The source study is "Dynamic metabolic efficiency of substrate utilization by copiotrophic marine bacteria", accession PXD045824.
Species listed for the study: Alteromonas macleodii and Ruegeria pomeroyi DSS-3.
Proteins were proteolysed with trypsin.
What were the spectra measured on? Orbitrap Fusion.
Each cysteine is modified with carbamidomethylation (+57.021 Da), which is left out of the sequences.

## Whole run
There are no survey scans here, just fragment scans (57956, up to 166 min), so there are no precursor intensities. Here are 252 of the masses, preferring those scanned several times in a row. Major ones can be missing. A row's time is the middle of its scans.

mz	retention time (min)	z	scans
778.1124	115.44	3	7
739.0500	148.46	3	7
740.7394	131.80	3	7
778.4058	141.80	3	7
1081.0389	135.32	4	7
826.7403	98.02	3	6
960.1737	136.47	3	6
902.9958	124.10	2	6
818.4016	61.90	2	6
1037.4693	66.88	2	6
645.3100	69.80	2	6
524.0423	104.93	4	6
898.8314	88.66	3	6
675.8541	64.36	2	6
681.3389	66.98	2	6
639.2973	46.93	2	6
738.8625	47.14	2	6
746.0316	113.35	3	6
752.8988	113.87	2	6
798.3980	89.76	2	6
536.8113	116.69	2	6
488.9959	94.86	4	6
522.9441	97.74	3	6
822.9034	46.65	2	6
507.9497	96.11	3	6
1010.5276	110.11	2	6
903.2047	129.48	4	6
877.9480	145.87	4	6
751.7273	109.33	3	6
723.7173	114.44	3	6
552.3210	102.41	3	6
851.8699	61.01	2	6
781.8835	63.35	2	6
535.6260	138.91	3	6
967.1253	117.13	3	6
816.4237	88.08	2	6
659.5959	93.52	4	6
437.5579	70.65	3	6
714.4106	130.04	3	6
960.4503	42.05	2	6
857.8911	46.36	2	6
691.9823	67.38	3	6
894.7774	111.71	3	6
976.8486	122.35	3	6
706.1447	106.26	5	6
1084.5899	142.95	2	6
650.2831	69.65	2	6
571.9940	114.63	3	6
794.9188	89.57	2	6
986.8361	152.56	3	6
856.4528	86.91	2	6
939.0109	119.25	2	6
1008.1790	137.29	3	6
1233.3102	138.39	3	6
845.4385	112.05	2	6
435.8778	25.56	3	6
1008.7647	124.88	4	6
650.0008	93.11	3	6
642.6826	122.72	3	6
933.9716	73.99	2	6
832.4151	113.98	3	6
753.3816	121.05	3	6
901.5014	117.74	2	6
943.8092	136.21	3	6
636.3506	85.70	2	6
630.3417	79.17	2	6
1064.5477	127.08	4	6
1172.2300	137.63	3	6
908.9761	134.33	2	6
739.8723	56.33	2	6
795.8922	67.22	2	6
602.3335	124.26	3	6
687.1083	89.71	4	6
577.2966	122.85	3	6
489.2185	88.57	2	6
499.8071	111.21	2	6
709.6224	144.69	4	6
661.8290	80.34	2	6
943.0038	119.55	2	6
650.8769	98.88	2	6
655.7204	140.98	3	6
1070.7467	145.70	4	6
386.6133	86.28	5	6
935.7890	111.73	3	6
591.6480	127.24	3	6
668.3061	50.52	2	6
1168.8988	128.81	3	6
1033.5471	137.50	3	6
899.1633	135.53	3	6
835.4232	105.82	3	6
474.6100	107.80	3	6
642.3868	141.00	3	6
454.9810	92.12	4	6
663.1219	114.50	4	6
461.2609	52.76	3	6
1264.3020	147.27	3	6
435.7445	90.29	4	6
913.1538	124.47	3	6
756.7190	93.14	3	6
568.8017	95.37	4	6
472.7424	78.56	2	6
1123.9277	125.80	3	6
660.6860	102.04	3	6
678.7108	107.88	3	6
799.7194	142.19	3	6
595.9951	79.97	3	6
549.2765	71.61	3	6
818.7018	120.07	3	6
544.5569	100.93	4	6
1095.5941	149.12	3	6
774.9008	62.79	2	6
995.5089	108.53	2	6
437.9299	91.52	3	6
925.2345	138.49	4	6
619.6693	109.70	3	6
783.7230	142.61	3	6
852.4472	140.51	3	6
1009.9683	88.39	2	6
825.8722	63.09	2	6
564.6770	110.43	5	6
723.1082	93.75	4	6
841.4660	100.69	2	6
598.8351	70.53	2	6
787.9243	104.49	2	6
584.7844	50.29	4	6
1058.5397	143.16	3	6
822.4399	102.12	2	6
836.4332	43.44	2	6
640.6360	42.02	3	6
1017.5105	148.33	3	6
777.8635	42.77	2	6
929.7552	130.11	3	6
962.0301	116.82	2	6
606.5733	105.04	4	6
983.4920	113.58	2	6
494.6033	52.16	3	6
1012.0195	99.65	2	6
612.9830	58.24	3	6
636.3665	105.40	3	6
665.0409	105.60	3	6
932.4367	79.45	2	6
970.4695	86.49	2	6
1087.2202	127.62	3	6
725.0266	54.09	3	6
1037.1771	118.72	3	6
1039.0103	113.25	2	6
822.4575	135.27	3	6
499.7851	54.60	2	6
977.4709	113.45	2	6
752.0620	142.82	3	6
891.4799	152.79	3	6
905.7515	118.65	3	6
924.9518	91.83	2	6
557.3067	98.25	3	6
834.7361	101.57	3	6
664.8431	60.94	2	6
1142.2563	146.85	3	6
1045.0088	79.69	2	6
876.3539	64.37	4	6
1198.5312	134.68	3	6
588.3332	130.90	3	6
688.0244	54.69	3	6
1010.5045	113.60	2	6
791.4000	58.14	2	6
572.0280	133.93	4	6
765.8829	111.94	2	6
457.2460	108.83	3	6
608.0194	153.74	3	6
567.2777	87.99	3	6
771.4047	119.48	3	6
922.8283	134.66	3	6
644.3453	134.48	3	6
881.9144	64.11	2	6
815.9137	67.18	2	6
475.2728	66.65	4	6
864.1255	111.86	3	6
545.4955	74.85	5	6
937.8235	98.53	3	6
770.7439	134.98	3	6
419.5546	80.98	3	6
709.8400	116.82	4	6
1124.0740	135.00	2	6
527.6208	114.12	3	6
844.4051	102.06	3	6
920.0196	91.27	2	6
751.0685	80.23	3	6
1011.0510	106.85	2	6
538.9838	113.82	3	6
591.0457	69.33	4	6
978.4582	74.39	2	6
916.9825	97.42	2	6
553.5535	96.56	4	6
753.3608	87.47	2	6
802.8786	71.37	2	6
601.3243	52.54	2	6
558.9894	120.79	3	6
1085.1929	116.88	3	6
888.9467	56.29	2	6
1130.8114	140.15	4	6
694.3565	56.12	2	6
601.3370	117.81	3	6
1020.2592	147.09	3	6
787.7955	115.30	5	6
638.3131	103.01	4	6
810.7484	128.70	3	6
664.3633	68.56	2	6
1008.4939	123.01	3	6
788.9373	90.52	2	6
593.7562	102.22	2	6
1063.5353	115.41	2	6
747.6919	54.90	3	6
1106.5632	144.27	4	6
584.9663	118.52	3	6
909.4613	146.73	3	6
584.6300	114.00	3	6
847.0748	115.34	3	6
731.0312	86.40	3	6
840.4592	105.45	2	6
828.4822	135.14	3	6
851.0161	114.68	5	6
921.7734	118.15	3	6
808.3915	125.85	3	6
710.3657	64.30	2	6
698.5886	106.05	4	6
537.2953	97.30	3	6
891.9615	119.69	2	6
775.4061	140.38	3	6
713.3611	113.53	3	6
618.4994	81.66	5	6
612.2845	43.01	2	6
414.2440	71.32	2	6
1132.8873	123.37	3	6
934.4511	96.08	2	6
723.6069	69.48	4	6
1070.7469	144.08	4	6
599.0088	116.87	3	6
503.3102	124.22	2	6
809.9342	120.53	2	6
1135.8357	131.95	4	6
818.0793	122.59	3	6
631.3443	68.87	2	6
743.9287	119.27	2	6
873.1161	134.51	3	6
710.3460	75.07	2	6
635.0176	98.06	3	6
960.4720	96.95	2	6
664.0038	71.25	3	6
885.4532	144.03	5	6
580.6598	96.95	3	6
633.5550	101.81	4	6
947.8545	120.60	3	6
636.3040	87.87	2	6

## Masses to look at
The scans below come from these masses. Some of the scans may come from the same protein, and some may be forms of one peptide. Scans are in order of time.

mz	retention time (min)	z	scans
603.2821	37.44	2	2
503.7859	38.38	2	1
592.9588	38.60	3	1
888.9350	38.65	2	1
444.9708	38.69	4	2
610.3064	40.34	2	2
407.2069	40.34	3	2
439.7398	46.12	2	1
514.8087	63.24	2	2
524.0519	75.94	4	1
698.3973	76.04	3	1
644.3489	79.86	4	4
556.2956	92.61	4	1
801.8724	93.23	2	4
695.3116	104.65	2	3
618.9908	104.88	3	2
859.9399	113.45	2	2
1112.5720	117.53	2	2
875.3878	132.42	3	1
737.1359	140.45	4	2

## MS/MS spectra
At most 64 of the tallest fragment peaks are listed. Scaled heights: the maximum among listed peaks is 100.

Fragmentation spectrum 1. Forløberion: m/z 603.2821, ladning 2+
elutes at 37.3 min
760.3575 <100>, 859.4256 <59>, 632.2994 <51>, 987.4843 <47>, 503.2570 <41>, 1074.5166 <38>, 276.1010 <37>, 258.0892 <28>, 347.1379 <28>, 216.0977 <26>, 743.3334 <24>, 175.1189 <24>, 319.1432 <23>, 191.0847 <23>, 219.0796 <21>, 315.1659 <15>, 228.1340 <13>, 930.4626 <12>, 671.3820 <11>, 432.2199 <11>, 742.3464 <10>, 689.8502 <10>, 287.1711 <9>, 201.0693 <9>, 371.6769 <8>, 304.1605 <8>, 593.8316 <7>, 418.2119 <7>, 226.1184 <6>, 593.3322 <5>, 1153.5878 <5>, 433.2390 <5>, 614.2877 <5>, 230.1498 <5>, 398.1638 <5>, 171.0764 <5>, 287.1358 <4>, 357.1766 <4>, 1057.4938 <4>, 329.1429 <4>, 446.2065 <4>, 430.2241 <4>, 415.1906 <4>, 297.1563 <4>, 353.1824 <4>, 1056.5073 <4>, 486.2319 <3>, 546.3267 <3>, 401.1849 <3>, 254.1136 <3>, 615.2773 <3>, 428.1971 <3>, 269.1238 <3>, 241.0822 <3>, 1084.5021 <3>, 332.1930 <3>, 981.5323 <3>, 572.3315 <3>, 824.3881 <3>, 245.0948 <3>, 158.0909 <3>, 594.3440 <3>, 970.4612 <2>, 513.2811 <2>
Fragment ions: 175.1189 y1+; 304.1605 y2+; 432.2199 y3+; 503.2570 y4+; 632.2994 y5+; 760.3575 y6+; 859.4256 y7+; 930.4626 y8+; 987.4843 y9+; 1074.5166 y10+; 219.0796 b2+; 276.1010 b3+; 347.1379 b4+; 446.2065 b5+; 158.0909 y1-NH3+; 287.1358 y2-NH3+; 415.1906 y3-NH3+; 486.2319 y4-NH3+; 614.2877 y5-H2O+; 615.2773 y5-NH3+; 742.3464 y6-H2O+; 743.3334 y6-NH3+; 371.6769 y6-H2O++; 970.4612 y9-NH3+; 1056.5073 y10-H2O+; 1057.4938 y10-NH3+; 201.0693 b2-H2O+; 258.0892 b3-H2O+; 428.1971 b5-H2O+; 191.0847 a2+; 319.1432 a4+; 418.2119 a5+; 216.0977 SGA internal; 228.1340 VQ internal; 315.1659 SGAV internal; 329.1429 QEA internal; 357.1766 VQE internal
Top hit: MSGAVQEAQER (very strong, 99%)
Protein: Uncharacterized protein (SPO2779, Q5LPS0)
Further peaks fit a co-eluting peptide: TKAEPQGDGSYKITGQK (3+), giving 230.1498 b2+; 332.1930 y3+; 433.2390 y4+; 546.3267 y5+; 981.5323 y9+; 1153.5878 y11+

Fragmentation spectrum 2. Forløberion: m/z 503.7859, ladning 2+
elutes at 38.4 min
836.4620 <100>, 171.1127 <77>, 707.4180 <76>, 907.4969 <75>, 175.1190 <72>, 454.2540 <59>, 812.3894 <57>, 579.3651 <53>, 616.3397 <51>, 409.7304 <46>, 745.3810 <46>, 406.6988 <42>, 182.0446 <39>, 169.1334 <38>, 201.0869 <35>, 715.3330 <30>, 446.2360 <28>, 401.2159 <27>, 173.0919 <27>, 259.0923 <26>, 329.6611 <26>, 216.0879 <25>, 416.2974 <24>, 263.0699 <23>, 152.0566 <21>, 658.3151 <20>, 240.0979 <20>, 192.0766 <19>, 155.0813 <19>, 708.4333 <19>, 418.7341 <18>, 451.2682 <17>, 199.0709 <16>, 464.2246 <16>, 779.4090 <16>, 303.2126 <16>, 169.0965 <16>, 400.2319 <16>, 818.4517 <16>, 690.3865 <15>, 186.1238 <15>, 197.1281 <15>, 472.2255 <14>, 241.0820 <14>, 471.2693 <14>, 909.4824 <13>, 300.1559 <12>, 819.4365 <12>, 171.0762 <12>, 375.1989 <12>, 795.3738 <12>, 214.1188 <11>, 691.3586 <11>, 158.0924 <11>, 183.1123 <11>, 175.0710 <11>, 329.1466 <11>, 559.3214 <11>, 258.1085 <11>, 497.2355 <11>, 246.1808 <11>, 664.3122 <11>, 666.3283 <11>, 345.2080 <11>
Fragment ions: 303.2126 y2+; 416.2974 y3+; 579.3651 y4+; 707.4180 y5+; 836.4620 y6+; 418.7341 y6++; 907.4969 y7+; 454.2540 y7++; 171.1127 b2+; 300.1559 b3+; 690.3865 y5-NH3+; 818.4517 y6-H2O+; 819.4365 y6-NH3+; 409.7304 y6-H2O++; 329.1466 AEQ internal
Top hit: VAEQYLRK (very strong, 99%)
Protein: Single-stranded DNA-binding protein (ssb, Q5LSX7)

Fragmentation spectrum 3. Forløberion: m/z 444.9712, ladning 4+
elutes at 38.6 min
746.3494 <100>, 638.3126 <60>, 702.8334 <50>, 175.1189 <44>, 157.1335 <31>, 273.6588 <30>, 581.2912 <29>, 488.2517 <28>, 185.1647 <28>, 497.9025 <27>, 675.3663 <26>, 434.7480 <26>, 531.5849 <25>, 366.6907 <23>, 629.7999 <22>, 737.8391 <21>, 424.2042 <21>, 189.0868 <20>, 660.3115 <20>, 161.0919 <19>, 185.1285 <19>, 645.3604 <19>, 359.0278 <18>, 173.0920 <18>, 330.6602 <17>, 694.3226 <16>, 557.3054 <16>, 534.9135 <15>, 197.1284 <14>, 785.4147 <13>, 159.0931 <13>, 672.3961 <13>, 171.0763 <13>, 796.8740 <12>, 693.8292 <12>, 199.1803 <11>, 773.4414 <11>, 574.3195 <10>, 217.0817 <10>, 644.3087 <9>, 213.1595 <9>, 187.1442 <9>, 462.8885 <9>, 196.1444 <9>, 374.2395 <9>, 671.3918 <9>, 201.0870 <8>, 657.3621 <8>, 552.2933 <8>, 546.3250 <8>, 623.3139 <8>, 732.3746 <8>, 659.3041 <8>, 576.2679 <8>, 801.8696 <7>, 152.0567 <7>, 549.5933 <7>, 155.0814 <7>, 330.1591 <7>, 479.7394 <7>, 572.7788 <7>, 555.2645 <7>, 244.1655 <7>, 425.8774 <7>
Fragment ions: 175.1189 y1+; 576.2679 y5+; 732.3746 y6+; 366.6907 y6++; 424.2042 y7++; 488.2517 y8++; 581.2912 y9++; 638.3126 y10++; 425.8774 y10+++; 702.8334 y11++; 746.3494 y12++; 497.9025 y12+++; 796.8740 y13++; 531.5849 y13+++; 555.2645 y14+++; 185.1285 b2+; 479.7394 y8-NH3++; 572.7788 y9-NH3++; 629.7999 y10-NH3++; 693.8292 y11-H2O++; 694.3226 y11-NH3++; 737.8391 y12-NH3++; 157.1335 a2+; 155.0814 AT-H2O internal; 161.0919 TS-CO internal; 171.0763 TS-H2O internal; 173.0920 AT internal; 189.0868 TS internal; 217.0817 SE internal; 159.0931 Imm-W
Top hit: IATSENWKDRNTGER (very strong, 99%)
Protein: Single-stranded DNA-binding protein (ssb, Q5LSX7)

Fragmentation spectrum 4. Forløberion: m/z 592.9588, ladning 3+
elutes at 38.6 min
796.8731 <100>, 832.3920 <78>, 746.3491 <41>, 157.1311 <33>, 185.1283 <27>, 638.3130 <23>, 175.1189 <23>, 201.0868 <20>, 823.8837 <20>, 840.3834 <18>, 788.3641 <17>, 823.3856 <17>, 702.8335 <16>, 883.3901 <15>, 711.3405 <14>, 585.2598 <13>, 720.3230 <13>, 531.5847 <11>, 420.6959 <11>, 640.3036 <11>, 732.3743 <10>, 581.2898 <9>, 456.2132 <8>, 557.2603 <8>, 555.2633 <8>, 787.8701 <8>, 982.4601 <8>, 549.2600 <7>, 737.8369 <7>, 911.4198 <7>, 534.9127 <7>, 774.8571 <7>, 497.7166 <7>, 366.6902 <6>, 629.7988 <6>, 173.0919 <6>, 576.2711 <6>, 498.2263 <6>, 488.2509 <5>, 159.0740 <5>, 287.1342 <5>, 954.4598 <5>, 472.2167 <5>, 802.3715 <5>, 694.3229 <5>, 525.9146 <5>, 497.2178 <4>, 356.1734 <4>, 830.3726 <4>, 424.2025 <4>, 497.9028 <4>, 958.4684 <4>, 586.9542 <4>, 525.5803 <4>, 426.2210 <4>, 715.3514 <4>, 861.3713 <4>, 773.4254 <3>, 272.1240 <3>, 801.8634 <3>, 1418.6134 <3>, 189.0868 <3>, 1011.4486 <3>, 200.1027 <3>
Same neutral mass as scan 3, in a different charge state and at about the same time. The peaks in common include scan 3's y9++, y10++, y11++, y12++, y12+++, y13++, y13+++ and y14+++.
Fragment ions: 175.1189 y1+; 576.2711 y5+; 732.3743 y6+; 366.6902 y6++; 424.2025 y7++; 488.2509 y8++; 581.2898 y9++; 638.3130 y10++; 702.8335 y11++; 746.3491 y12++; 497.9028 y12+++; 796.8731 y13++; 531.5847 y13+++; 832.3920 y14++; 555.2633 y14+++; 185.1283 b2+; 802.3715 b7+; 287.1342 y2-NH3+; 715.3514 y6-NH3+; 830.3726 y7-NH3+; 958.4684 y8-NH3+; 629.7988 y10-NH3++; 694.3229 y11-NH3++; 737.8369 y12-NH3++; 787.8701 y13-H2O++; 788.3641 y13-NH3++; 823.3856 y14-H2O++; 823.8837 y14-NH3++; 157.1311 a2+; 586.9542 precursor-H2O+++; 173.0919 AT internal; 189.0868 TS internal
Top hit: IATSENWKDRNTGER (very strong, 99%)
Protein: Single-stranded DNA-binding protein (ssb, Q5LSX7)

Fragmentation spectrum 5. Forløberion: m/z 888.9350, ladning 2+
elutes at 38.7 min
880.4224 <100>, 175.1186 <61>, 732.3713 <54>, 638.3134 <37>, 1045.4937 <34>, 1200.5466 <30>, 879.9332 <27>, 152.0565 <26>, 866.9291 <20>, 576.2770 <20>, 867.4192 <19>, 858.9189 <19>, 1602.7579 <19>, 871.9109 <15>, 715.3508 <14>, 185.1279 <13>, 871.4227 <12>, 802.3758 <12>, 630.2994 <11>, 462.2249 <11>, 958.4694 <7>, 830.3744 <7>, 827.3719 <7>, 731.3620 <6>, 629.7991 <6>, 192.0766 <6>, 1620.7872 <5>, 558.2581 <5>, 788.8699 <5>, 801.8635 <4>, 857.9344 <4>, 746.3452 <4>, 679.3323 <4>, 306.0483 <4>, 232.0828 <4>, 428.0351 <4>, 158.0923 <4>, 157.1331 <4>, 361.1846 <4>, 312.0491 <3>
The same neutral mass as scan 3, at another charge and at about the same time. The peaks in common include that scan's b2+, y1+, y5+, y6+, y10++ and y12++.
Fragment ions: 175.1186 y1+; 361.1846 y3+; 462.2249 y4+; 576.2770 y5+; 732.3713 y6+; 638.3134 y10++; 746.3452 y12++; 185.1279 b2+; 802.3758 b7+; 1045.4937 b9+; 1602.7579 b14+; 801.8635 b14++; 158.0923 y1-NH3+; 558.2581 y5-H2O+; 715.3508 y6-NH3+; 830.3744 y7-NH3+; 958.4694 y8-NH3+; 629.7991 y10-NH3++; 157.1331 a2+; 879.9332 precursor-H2O++; 880.4224 precursor-NH3++
Top hit: IATSENWKDRNTGER (very strong, 99%)
Protein: Single-stranded DNA-binding protein (ssb, Q5LSX7)

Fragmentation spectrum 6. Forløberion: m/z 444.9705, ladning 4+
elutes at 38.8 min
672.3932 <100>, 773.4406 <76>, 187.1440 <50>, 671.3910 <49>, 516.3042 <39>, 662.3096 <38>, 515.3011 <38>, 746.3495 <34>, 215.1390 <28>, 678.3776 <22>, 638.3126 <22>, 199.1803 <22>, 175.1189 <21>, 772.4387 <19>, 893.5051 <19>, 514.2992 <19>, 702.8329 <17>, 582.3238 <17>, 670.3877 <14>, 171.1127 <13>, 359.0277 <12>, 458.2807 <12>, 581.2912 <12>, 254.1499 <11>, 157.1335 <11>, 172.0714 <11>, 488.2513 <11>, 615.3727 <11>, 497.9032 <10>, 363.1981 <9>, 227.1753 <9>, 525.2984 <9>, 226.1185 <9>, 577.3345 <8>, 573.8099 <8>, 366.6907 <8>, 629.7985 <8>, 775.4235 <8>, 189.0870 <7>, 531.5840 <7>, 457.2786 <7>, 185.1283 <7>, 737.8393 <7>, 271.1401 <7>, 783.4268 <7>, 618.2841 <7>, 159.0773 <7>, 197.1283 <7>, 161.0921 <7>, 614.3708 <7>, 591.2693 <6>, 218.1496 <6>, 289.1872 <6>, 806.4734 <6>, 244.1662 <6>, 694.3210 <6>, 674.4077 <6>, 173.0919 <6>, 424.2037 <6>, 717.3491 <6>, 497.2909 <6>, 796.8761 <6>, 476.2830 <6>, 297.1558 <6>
Same neutral mass as scan 4, at another charge and at about the same time. Recurring here: scan 4's y8++, y9++, y10++, y11++, y12++, y12+++, y13++ and y13+++.
Fragment ions: 175.1189 y1+; 366.6907 y6++; 424.2037 y7++; 488.2513 y8++; 581.2912 y9++; 638.3126 y10++; 702.8329 y11++; 746.3495 y12++; 497.9032 y12+++; 796.8761 y13++; 531.5840 y13+++; 185.1283 b2+; 629.7985 y10-NH3++; 694.3210 y11-NH3++; 737.8393 y12-NH3++; 157.1335 a2+
Top hit: IATSENWKDRNTGER (very strong, 99%)
Protein: Single-stranded DNA-binding protein (ssb, Q5LSX7)
Further peaks fit a co-eluting peptide: AVNGVSKTTITSR (3+), giving 171.1127 b2+; 363.1981 y3+; 476.2830 y4+; 678.3776 y6+; 806.4734 y7+; 893.5051 y8+

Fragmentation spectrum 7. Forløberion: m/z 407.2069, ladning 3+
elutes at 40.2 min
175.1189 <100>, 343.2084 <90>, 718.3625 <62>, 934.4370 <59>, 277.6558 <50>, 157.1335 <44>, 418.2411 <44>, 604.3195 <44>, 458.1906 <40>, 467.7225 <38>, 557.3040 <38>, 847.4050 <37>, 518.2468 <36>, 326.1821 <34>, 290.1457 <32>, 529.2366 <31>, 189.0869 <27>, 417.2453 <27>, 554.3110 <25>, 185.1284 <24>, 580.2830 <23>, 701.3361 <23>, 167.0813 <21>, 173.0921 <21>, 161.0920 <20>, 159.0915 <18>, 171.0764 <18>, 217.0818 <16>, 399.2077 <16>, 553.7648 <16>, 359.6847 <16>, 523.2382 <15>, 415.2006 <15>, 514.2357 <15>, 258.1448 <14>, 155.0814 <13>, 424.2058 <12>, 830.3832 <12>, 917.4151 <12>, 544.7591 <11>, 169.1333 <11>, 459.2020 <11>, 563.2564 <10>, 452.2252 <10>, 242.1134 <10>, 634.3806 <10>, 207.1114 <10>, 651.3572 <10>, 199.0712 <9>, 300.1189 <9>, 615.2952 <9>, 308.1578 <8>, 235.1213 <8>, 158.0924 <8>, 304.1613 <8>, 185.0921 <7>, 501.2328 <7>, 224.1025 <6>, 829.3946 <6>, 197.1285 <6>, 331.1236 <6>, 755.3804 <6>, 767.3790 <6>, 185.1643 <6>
Relative to scan 6, the neutral mass is about 557.25 Da lighter. Recurring here: that scan's b2+ and y1+. Shifted by that mass, divided by the ion's charge: that scan's y10++ to 359.6847 (y5++ here), y11++ to 424.2058 (y6++ here), y12++ to 467.7225 (y7++ here), y13++ to 518.2468 (y8++ here).
Fragment ions: 175.1189 y1+; 290.1457 y2+; 418.2411 y3+; 604.3195 y4+; 718.3625 y5+; 359.6847 y5++; 847.4050 y6+; 424.2058 y6++; 934.4370 y7+; 467.7225 y7++; 518.2468 y8++; 553.7648 y9++; 185.1284 b2+; 158.0924 y1-NH3+; 701.3361 y5-NH3+; 829.3946 y6-H2O+; 830.3832 y6-NH3+; 415.2006 y6-H2O++; 917.4151 y7-NH3+; 544.7591 y9-H2O++; 157.1335 a2+; 155.0814 AT-H2O internal; 161.0920 TS-CO internal; 171.0764 TS-H2O internal; 173.0921 AT internal; 189.0869 TS internal; 199.0712 SE-H2O internal; 217.0818 SE internal; 331.1236 SEN internal; 159.0915 Imm-W
Top hit: IATSENWKDR (very strong, 99%)
Protein: Single-stranded DNA-binding protein (ssb, Q5LSX7)

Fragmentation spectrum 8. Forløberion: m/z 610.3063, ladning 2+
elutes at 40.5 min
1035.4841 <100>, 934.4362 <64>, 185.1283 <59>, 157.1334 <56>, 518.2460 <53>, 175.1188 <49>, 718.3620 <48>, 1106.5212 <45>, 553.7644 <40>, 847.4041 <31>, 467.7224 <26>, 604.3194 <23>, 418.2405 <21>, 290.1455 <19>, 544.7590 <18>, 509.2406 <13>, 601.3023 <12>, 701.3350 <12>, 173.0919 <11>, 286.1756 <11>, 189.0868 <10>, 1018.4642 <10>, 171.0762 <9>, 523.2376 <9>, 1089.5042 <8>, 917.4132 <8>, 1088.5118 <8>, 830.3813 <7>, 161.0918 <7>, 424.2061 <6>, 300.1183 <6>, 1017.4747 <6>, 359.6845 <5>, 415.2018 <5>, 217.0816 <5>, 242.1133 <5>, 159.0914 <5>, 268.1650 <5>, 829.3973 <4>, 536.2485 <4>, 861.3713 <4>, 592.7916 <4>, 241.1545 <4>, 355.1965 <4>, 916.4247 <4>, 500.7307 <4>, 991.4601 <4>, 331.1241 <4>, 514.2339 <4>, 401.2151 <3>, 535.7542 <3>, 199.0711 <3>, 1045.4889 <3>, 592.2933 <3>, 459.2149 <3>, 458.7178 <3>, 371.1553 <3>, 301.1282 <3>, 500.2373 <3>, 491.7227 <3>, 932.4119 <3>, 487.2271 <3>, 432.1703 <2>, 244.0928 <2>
The same neutral mass as scan 7, in a different charge state and at about the same time. Shared peaks include scan 7's y5+, y5++, y6+, y6++, y7+, y7++, y8++ and y9++.
Fragment ions: 175.1188 y1+; 290.1455 y2+; 418.2405 y3+; 604.3194 y4+; 718.3620 y5+; 359.6845 y5++; 847.4041 y6+; 424.2061 y6++; 934.4362 y7+; 467.7224 y7++; 1035.4841 y8+; 518.2460 y8++; 1106.5212 y9+; 553.7644 y9++; 185.1283 b2+; 286.1756 b3+; 1045.4889 b9+; 401.2151 y3-NH3+; 701.3350 y5-NH3+; 829.3973 y6-H2O+; 830.3813 y6-NH3+; 415.2018 y6-H2O++; 916.4247 y7-H2O+; 917.4132 y7-NH3+; 458.7178 y7-H2O++; 1017.4747 y8-H2O+; 1018.4642 y8-NH3+; 509.2406 y8-H2O++; 1088.5118 y9-H2O+; 1089.5042 y9-NH3+; 544.7590 y9-H2O++; 268.1650 b3-H2O+; 355.1965 b4-H2O+; 157.1334 a2+; 601.3023 precursor-H2O++; 161.0918 TS-CO internal; 171.0762 TS-H2O internal; 173.0919 AT internal; 189.0868 TS internal; 199.0711 SE-H2O internal; 217.0816 SE internal; 244.0928 EN internal; 301.1282 NW internal; 331.1241 SEN internal; 432.1703 TSEN internal; 159.0914 Imm-W; 459.2149 y7-H2O++ isotope
Top hit: IATSENWKDR (very strong, 99%)
Protein: Single-stranded DNA-binding protein (ssb, Q5LSX7)

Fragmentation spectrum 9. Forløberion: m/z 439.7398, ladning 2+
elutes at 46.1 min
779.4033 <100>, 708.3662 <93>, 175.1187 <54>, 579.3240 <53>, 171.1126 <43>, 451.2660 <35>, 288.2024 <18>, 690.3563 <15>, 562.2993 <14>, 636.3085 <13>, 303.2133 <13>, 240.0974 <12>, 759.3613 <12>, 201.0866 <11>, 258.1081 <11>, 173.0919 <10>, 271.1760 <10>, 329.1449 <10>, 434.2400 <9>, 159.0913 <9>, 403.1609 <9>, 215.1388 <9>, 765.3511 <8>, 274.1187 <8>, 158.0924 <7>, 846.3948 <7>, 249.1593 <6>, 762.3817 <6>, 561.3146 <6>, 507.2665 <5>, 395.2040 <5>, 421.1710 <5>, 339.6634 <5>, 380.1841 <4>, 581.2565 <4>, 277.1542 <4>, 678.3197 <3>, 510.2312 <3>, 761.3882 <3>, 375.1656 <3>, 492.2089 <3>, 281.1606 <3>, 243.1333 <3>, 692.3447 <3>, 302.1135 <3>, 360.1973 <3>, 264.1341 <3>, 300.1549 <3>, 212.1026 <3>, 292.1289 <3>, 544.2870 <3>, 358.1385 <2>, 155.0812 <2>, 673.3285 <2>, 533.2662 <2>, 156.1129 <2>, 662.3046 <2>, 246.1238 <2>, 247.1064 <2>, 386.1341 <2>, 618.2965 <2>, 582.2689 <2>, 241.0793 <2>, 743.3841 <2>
Against scan 2, the neutral mass is about 128.09 Da lighter. Shared peaks include scan 2's b2+ and b3+. Moved by the same mass: scan 2's y2+ to 175.1187 (y1+ here), y3+ to 288.2024 (y2+ here), y4+ to 451.2660 (y3+ here), y5+ to 579.3240 (y4+ here), y6+ to 708.3662 (y5+ here).
Fragment ions: 175.1187 y1+; 288.2024 y2+; 451.2660 y3+; 579.3240 y4+; 708.3662 y5+; 779.4033 y6+; 171.1126 b2+; 300.1549 b3+; 158.0924 y1-NH3+; 271.1760 y2-NH3+; 434.2400 y3-NH3+; 561.3146 y4-H2O+; 562.2993 y4-NH3+; 690.3563 y5-H2O+; 761.3882 y6-H2O+; 762.3817 y6-NH3+; 173.0919 AE-CO internal; 201.0866 AE internal; 240.0974 EQ-H2O internal; 249.1593 YL-CO internal; 258.1081 EQ internal; 264.1341 QY-CO internal; 277.1542 YL internal; 292.1289 QY internal; 329.1449 AEQ internal; 403.1609 EQY-H2O internal; 421.1710 EQY internal; 492.2089 AEQY internal
Top hit: VAEQYLR (very strong, 99%)
Protein: Single-stranded DNA-binding protein (ssb, Q5LSX7)
Further peaks fit a co-eluting peptide: VADWSPEDDKR (3+), giving 303.2133 y2+; 533.2662 y4+; 662.3046 y5+; 759.3613 y6+; 846.3948 y7+

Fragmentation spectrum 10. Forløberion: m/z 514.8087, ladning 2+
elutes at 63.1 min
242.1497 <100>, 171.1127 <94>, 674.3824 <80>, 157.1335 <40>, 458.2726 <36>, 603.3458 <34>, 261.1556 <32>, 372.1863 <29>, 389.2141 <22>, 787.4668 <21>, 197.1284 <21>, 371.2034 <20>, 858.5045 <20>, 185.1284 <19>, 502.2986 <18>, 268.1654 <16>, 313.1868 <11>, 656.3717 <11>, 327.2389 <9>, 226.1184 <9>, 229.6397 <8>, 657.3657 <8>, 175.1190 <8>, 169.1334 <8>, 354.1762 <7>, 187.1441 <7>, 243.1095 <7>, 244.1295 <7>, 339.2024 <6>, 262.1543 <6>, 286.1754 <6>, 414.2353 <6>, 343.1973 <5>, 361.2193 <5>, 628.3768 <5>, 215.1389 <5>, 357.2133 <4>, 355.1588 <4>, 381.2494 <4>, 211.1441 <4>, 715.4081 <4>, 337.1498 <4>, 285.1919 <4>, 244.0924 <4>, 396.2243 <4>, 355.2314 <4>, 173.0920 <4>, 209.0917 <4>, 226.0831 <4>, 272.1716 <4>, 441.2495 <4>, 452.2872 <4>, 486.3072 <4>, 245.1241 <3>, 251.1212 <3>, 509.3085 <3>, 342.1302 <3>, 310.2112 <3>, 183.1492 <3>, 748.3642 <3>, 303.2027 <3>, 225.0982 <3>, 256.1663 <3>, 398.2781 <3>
Fragment ions: 261.1556 y2+; 389.2141 y3+; 502.2986 y4+; 603.3458 y5+; 674.3824 y6+; 787.4668 y7+; 858.5045 y8+; 171.1127 b2+; 242.1497 b3+; 355.2314 b4+; 244.1295 y2-NH3+; 371.2034 y3-H2O+; 372.1863 y3-NH3+; 656.3717 y6-H2O+; 509.3085 b6-H2O+; 327.2389 a4+; 157.1335 LA-CO internal; 173.0920 AT internal; 185.1284 LA internal; 187.1441 TI-CO internal; 197.1284 TI-H2O internal; 215.1389 TI internal; 243.1095 QN internal; 256.1663 AIA internal; 268.1654 IAT-H2O internal; 286.1754 IAT internal; 343.1973 TIQ internal; 357.2133 AIAT internal; 414.2353 ATIQ internal
Top hit: GLAIATIQNK (very strong, 99%)
Protein: Leucine-binding protein domain-containing protein (SPO0398, Q5LWE4)

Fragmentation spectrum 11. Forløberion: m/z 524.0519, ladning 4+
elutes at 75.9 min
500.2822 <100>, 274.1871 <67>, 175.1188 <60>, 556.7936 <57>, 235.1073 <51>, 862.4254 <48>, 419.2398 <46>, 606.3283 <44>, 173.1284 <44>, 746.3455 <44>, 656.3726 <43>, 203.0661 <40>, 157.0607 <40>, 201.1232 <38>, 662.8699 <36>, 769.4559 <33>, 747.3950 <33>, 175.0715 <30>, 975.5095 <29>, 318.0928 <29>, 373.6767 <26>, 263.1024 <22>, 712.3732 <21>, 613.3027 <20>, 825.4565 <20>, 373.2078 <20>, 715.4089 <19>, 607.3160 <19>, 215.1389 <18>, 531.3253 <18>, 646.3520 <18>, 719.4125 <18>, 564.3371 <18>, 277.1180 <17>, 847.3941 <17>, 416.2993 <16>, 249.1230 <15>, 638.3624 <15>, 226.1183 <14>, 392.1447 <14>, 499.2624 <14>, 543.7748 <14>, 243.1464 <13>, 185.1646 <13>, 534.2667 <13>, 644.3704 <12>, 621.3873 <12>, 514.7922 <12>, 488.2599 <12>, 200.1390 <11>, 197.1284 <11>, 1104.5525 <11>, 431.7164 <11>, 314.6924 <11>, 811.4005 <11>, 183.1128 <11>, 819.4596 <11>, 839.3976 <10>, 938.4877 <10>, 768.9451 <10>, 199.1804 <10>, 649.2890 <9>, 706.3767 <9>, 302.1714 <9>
Fragment ions: 175.1188 y1+; 274.1871 y2+; 500.2822 y4+; 556.7936 y10++; 606.3283 y11++; 662.8699 y12++; 719.4125 y13++; 768.9451 y14++; 656.3726 b7+; 769.4559 b8+; 811.4005 y7-NH3+; 638.3624 b7-H2O+
Top hit: AGSVNKVILVGNLGRDPEVR (strong, 90%)
Protein: Single-stranded DNA-binding protein (ssb, Q5LSX7)
Further peaks fit a co-eluting peptide: SDDFELDTDDLKR (3+), giving 203.0661 b2+; 318.0928 b3+; 416.2993 y3+; 531.3253 y4+; 646.3520 y5+; 747.3950 y6+; 862.4254 y7+; 975.5095 y8+; 1104.5525 y9+

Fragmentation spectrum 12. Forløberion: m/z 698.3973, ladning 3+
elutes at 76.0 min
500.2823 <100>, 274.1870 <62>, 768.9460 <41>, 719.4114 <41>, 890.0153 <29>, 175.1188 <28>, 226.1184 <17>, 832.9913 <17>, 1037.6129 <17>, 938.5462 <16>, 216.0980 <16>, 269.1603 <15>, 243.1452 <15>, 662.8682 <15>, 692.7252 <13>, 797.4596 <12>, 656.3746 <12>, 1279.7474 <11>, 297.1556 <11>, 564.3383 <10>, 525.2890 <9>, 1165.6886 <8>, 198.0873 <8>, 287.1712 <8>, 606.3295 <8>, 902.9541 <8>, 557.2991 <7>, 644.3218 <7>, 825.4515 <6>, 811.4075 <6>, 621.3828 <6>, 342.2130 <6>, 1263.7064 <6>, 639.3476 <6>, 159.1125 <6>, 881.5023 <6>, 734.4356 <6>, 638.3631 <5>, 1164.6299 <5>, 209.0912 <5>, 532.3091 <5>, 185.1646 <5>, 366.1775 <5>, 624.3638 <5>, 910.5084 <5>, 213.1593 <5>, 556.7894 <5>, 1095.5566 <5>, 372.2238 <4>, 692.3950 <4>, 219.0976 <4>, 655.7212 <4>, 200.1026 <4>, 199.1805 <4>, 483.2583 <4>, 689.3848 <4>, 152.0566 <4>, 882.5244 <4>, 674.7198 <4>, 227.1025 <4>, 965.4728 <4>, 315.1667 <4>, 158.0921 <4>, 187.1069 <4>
Same neutral mass as scan 11, at another charge and at about the same time. Recurring here: that scan's y1+, y2+, y4+, y10++, y11++, y12++, y13++ and y14++.
Fragment ions: 175.1188 y1+; 274.1870 y2+; 500.2823 y4+; 556.7894 y10++; 606.3295 y11++; 662.8682 y12++; 719.4114 y13++; 768.9460 y14++; 832.9913 y15++; 890.0153 y16++; 674.7198 y19+++; 216.0980 b3+; 315.1667 b4+; 557.2991 b6+; 656.3746 b7+; 797.4596 b16++; 910.5084 b18++; 158.0921 y1-NH3+; 483.2583 y4-NH3+; 811.4075 y7-NH3+; 1095.5566 y10-NH3+; 881.5023 y16-NH3++; 198.0873 b3-H2O+; 297.1556 b4-H2O+; 638.3631 b7-H2O+; 639.3476 b7-NH3+; 287.1712 a4+; 692.3950 precursor-H2O+++; 692.7252 precursor-NH3+++; 159.1125 SV-CO internal; 185.1646 VI-CO internal; 187.1069 SV internal; 209.0912 PE-H2O internal; 213.1593 VI internal; 227.1025 PE internal; 243.1452 NK internal; 342.2130 VNK internal
Top hit: AGSVNKVILVGNLGRDPEVR (very strong, 99%)
Protein: Single-stranded DNA-binding protein (ssb, Q5LSX7)

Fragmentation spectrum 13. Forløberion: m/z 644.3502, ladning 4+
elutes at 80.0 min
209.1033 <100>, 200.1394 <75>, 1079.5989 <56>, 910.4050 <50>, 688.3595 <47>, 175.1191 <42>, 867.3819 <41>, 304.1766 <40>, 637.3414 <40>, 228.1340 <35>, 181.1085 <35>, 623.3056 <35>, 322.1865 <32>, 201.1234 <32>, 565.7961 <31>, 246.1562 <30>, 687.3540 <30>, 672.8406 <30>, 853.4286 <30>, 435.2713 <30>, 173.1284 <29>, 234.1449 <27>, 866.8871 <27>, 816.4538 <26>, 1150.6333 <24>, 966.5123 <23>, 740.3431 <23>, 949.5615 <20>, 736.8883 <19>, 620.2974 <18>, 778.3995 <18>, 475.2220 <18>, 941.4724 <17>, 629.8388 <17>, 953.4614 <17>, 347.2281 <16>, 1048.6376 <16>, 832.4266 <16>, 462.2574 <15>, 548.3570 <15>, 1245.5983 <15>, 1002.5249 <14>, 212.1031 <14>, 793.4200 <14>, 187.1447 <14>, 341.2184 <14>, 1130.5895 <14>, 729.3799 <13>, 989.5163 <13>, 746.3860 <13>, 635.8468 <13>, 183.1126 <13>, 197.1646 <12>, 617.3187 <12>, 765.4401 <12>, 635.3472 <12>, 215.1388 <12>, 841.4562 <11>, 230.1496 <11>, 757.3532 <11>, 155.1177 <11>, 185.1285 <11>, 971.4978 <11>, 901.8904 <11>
Fragment ions: no assignments
Top hit: unknown

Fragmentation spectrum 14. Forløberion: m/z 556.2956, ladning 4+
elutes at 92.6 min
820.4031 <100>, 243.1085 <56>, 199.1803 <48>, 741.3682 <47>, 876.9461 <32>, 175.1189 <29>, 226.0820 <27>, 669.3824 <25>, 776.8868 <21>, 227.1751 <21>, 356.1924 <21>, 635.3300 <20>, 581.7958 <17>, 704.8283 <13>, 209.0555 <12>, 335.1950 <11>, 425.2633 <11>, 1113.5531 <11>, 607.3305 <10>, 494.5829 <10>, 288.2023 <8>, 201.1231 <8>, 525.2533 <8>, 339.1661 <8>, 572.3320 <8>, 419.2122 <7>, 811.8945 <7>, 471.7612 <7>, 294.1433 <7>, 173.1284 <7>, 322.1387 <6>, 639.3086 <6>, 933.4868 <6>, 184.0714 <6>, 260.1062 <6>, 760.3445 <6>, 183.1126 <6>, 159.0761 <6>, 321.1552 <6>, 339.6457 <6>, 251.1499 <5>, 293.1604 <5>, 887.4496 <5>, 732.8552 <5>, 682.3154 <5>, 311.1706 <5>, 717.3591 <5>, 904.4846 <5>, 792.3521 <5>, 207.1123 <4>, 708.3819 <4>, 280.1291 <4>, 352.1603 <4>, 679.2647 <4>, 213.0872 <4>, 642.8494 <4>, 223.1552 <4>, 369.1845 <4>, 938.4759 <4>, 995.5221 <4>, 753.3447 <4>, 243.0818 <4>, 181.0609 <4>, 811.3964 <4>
Fragment ions: no assignments
Top hit: not identified
Several fragments fit a peptide of similar m/z: NQILISAPDRPESMPFHIR (4+), giving 175.1189 y1+; 243.1085 b2+; 288.2023 y2+; 356.1924 b3+; 425.2633 y3+; 572.3320 y4+; 669.3824 y5+; 887.4496 y7+; 1113.5531 y9+

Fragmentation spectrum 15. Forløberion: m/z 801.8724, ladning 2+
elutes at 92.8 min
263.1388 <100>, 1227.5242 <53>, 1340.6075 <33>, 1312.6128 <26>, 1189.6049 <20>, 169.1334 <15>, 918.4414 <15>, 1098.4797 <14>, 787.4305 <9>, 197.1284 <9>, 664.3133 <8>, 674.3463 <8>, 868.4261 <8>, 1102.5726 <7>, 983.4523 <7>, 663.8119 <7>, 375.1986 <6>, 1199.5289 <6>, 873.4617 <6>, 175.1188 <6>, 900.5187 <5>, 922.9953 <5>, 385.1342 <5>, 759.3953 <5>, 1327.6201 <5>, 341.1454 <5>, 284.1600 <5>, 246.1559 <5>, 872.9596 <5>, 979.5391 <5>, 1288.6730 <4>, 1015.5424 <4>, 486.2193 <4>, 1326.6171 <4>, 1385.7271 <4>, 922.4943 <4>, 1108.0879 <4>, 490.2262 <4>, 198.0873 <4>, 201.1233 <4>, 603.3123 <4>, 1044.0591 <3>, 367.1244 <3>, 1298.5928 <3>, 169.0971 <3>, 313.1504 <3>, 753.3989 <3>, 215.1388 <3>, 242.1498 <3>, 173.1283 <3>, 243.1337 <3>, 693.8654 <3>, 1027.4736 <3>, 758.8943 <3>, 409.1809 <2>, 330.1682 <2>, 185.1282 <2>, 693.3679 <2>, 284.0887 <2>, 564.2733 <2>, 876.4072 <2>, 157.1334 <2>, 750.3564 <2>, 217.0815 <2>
Fragment ions: 263.1388 y2+; 753.3989 b9+; 868.4261 b10+; 983.4523 b11+; 1098.4797 b12+; 1227.5242 b13+; 1340.6075 b14+; 1199.5289 a13+; 1312.6128 a14+; 169.0971 PA internal; 215.1388 EI-CO internal; 243.1337 EI internal; 313.1504 GPAS internal
Top hit: GRGPASGGIDDDEIPF (strong, 90%)
Protein: Single-stranded DNA-binding protein (ssb, Q5LSX7)
Further peaks fit a co-eluting peptide: EGDTLSLEIDPSSHPAWTGGSSR (3+), giving 175.1188 y1+; 564.2733 y6+; 750.3564 y7+; 918.4414 y9+; 1326.6171 y13+

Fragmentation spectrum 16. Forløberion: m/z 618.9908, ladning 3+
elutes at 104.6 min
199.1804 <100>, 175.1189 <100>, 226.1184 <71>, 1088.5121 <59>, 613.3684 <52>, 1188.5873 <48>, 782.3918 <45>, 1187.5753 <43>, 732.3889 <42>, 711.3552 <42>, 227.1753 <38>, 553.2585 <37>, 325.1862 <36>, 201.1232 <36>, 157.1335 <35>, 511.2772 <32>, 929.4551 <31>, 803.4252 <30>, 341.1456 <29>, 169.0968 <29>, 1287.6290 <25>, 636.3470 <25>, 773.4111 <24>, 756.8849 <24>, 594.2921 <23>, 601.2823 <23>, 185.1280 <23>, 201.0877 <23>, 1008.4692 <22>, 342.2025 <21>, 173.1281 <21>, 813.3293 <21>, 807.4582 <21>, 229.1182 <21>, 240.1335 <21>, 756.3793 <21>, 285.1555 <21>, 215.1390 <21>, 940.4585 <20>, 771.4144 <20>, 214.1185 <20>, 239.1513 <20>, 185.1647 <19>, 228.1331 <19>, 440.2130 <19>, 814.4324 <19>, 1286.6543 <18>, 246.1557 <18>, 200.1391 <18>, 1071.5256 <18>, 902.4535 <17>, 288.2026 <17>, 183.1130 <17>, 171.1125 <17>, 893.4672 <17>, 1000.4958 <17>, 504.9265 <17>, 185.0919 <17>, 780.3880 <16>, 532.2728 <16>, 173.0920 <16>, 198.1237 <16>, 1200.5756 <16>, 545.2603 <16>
Fragment ions: no assignments
Top hit: unassigned
Several fragments fit a peptide of similar m/z: KEDLDPIEIASIDEIR (3+), giving 175.1189 y1+; 288.2026 y2+; 532.2728 y4+; 601.2823 b5+; 732.3889 y6+; 803.4252 y7+; 940.4585 b8+

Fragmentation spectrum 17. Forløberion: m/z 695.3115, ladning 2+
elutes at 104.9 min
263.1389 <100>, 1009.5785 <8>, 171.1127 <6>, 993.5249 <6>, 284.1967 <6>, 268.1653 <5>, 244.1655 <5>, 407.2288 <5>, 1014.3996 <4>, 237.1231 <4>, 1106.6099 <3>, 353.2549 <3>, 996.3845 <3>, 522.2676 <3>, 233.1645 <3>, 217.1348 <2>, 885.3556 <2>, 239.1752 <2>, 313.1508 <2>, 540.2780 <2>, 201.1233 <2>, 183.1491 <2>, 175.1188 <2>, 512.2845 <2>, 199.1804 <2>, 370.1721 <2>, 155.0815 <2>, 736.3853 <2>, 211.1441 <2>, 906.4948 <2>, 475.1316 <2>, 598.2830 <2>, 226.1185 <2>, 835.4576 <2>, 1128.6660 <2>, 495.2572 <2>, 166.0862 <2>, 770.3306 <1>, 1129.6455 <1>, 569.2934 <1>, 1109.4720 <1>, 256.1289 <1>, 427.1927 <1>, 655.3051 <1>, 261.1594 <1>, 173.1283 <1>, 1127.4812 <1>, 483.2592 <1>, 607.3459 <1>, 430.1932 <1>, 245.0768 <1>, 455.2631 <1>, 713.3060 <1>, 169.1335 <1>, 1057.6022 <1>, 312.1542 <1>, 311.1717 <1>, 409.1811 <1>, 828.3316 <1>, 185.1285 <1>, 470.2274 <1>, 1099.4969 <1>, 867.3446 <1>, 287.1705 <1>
Relative to scan 15, this peptide measures about 213.12 Da lighter. The peaks in common include that scan's y2+. Moved by the same mass: scan 15's b9+ to 540.2780 (b7+ here), b10+ to 655.3051 (b8+ here), b11+ to 770.3306 (b9+ here), b12+ to 885.3556 (b10+ here), b13+ to 1014.3996 (b11+ here).
Fragment ions: 166.0862 y1+; 263.1389 y2+; 155.0815 b2+; 226.1185 b3+; 313.1508 b4+; 370.1721 b5+; 427.1927 b6+; 540.2780 b7+; 655.3051 b8+; 770.3306 b9+; 885.3556 b10+; 1014.3996 b11+; 1127.4812 b12+; 409.1811 b6-H2O+; 522.2676 b7-H2O+; 867.3446 b10-H2O+; 996.3845 b11-H2O+; 1109.4720 b12-H2O+; 512.2845 a7+; 1099.4969 a12+; 171.1127 GI internal; 183.1491 IP-CO internal; 211.1441 IP internal; 245.0768 DE internal; 256.1289 PAS internal; 475.1316 DDDE internal; 483.2592 PASGGI internal
Top hit: GPASGGIDDDEIPF (very strong, 99%)
Protein: Single-stranded DNA-binding protein (ssb, Q5LSX7)

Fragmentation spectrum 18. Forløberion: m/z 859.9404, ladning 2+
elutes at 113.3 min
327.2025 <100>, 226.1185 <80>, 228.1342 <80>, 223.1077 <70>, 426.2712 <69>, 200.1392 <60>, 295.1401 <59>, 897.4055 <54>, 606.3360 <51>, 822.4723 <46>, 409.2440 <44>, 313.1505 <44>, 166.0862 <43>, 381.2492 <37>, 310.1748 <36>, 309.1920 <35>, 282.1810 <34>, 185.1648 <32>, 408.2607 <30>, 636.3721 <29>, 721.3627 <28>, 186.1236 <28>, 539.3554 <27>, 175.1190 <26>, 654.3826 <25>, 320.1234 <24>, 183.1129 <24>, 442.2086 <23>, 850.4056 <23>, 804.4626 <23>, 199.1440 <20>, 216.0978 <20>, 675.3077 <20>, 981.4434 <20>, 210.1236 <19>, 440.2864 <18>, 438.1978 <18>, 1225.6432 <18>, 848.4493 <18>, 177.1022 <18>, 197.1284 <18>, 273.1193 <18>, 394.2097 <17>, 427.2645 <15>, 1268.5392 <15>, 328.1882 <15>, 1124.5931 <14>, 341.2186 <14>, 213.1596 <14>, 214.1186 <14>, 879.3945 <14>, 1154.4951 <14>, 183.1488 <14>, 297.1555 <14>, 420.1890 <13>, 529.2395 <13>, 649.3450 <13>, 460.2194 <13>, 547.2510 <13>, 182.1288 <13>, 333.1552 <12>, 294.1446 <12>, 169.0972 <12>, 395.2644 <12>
Fragment ions: 166.0862 y1+; 223.1077 y2+; 294.1446 y3+; 438.1978 y5+; 897.4055 y9+; 228.1342 b2+; 327.2025 b3+; 426.2712 b4+; 539.3554 b5+; 654.3826 b6+; 822.4723 b8+; 333.1552 y4-H2O+; 420.1890 y5-H2O+; 879.3945 y9-H2O+; 210.1236 b2-H2O+; 309.1920 b3-H2O+; 310.1748 b3-NH3+; 408.2607 b4-H2O+; 409.2440 b4-NH3+; 636.3721 b6-H2O+; 804.4626 b8-H2O+; 200.1392 a2+; 169.0972 PA internal; 185.1648 VI-CO internal; 199.1440 VV internal; 213.1596 VI internal; 216.0978 QS internal; 226.1185 PQ internal; 273.1193 SGAG internal; 295.1401 PQS-H2O internal; 297.1555 APQ internal; 313.1505 PQS internal; 328.1882 VID internal; 394.2097 PAPQ internal; 460.2194 PQSF internal; 547.2510 PQSFS internal
Top hit: QVVVIDPAPQSFSGAGF (very strong, 99%)
Protein: Leucine-binding protein domain-containing protein (SPO0398, Q5LWE4)

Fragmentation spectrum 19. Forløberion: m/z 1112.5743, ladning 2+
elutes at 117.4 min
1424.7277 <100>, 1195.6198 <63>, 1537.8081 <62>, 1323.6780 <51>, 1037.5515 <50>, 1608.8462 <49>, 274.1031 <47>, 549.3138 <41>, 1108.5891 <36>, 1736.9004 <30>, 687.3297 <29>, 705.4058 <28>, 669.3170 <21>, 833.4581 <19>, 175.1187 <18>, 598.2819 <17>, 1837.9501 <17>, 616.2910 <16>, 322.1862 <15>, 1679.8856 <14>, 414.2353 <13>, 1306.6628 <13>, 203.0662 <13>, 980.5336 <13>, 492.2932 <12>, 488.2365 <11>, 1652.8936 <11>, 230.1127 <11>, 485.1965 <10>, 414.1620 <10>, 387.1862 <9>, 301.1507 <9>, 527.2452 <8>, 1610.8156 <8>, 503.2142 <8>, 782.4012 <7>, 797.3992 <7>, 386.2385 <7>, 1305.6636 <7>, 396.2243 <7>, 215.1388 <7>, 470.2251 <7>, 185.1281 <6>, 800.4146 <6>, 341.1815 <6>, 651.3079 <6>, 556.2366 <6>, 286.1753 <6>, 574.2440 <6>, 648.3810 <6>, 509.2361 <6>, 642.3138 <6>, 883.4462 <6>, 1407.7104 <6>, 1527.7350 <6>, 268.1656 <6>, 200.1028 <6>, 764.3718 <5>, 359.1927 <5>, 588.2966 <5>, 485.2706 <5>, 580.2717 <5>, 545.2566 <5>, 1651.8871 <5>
Fragment ions: 175.1187 y1+; 322.1862 y2+; 492.2932 y4+; 549.3138 y5+; 648.3810 y6+; 705.4058 y7+; 833.4581 y8+; 980.5336 y9+; 1037.5515 y10+; 1108.5891 y11+; 1195.6198 y12+; 1323.6780 y13+; 1424.7277 y14+; 1537.8081 y15+; 1608.8462 y16+; 1679.8856 y17+; 1736.9004 y18+; 1837.9501 y19+; 203.0662 b2+; 274.1031 b3+; 387.1862 b4+; 488.2365 b5+; 545.2566 b6+; 616.2910 b7+; 687.3297 b8+; 800.4146 b9+; 1305.6636 y13-H2O+; 1306.6628 y13-NH3+; 1407.7104 y14-NH3+; 470.2251 b5-H2O+; 527.2452 b6-H2O+; 598.2819 b7-H2O+; 669.3170 b8-H2O+; 782.4012 b9-H2O+; 883.4462 b10-H2O+; 359.1927 a4+; 588.2966 a7+; 185.1281 AL internal; 200.1028 GAA internal; 215.1388 LT internal; 230.1127 TQ internal; 268.1656 ALT-H2O internal; 286.1753 ALT internal; 301.1507 TGAA internal; 414.2353 ALTQ internal
Top hit: SDALTGAALTQSAGFQGVGGIFR (very strong, 99%)
Protein: Leucine-binding protein domain-containing protein (SPO0398, Q5LWE4)

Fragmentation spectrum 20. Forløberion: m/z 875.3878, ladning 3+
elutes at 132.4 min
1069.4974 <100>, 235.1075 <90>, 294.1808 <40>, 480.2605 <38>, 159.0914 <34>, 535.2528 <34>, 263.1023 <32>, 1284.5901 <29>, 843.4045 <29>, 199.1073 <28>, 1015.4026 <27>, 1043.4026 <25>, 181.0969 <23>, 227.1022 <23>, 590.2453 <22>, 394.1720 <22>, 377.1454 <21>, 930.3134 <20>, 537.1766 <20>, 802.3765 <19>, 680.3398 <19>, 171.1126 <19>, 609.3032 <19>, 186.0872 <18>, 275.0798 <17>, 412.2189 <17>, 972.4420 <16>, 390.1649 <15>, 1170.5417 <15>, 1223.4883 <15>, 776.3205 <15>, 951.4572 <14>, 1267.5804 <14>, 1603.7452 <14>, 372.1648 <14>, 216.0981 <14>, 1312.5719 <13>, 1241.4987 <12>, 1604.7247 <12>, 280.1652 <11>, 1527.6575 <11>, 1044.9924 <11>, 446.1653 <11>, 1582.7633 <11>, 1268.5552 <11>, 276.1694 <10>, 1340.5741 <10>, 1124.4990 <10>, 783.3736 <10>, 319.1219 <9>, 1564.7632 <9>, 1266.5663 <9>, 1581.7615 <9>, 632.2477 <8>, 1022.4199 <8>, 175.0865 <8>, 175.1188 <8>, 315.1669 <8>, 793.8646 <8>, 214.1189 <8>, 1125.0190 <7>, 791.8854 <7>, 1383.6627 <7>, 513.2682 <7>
Fragment ions: no assignments
Top hit: no peptide assigned

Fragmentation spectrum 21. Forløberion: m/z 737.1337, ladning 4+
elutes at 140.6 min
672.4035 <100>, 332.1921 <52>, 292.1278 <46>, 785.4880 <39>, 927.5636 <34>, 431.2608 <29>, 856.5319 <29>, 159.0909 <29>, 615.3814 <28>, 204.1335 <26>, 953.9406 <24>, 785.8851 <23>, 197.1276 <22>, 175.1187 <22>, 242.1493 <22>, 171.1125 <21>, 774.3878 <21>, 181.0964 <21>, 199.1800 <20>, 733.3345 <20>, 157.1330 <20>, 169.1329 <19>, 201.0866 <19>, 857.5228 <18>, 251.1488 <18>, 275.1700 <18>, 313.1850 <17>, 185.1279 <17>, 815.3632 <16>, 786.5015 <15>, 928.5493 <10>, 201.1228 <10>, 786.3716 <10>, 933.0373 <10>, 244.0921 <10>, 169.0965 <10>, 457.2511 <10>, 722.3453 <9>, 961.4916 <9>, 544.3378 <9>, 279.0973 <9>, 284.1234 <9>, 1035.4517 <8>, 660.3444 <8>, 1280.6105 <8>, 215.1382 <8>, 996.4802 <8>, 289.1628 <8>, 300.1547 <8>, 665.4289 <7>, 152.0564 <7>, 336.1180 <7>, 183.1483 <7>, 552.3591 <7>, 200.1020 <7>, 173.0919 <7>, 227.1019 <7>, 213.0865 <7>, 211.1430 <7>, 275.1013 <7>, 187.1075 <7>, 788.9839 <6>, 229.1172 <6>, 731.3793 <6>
Fragment ions: 204.1335 y2+; 275.1700 y3+; 332.1921 y4+; 431.2608 y5+; 544.3378 y6+; 615.3814 y7+; 672.4035 y8+; 785.4880 y9+; 856.5319 y10+; 927.5636 y11+; 292.1278 b2+; 785.8851 b16++; 187.1075 y2-NH3+; 275.1013 b2-NH3+; 157.1330 LA-CO internal; 169.0965 AP internal; 171.1125 IG internal; 183.1483 PI-CO internal; 185.1279 LA internal; 211.1430 PI internal; 242.1493 GLA internal; 279.0973 YD internal; 313.1850 GIAA internal; 336.1180 YDG internal
Top hit: YQSTYGGAPHPIGGLAYDGIAAIGALVGAGK (strong, 90%)
Protein: Leucine-binding protein domain-containing protein (SPO0398, Q5LWE4)

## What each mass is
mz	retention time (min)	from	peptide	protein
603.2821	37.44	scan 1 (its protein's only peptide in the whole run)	MSGAVQEAQER	Uncharacterized protein (Q5LPS0) (rests on one peptide)
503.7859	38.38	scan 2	VAEQYLRK	ssb
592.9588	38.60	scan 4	IATSENWKDRNTGER	ssb
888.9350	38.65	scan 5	IATSENWKDRNTGER	ssb
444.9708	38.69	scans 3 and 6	IATSENWKDRNTGER	ssb
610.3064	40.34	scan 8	IATSENWKDR	ssb
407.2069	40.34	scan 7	IATSENWKDR	ssb
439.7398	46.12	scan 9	VAEQYLR	ssb
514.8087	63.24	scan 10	GLAIATIQNK	Leucine-binding protein domain-containing protein (Q5LWE4)
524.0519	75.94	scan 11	AGSVNKVILVGNLGRDPEVR	ssb
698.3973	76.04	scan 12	AGSVNKVILVGNLGRDPEVR	ssb
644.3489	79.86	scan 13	not assigned	-
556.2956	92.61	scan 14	not assigned	-
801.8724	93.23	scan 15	GRGPASGGIDDDEIPF	ssb
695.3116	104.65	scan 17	GPASGGIDDDEIPF	ssb
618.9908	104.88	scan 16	not assigned	-
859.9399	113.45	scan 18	QVVVIDPAPQSFSGAGF	Leucine-binding protein domain-containing protein (Q5LWE4)
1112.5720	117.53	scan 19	SDALTGAALTQSAGFQGVGGIFR	Leucine-binding protein domain-containing protein (Q5LWE4)
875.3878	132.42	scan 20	not assigned	-
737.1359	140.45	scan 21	YQSTYGGAPHPIGGLAYDGIAAIGALVGAGK	Leucine-binding protein domain-containing protein (Q5LWE4)

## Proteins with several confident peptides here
- Scans 2, 3, 4, 5, 6, 7, 8, 9, 11, 12, 15 and 17: 7 peptides of Single-stranded DNA-binding protein (ssb, Q5LSX7). These scans cover residues 2-21, 34-48, 67-74 and 165-180 of its 180 residues.
- Scans 10, 18, 19 and 21: 4 peptides of Leucine-binding protein domain-containing protein (SPO0398, Q5LWE4). These scans cover residues 302-355 and 365-391 of its 391 residues.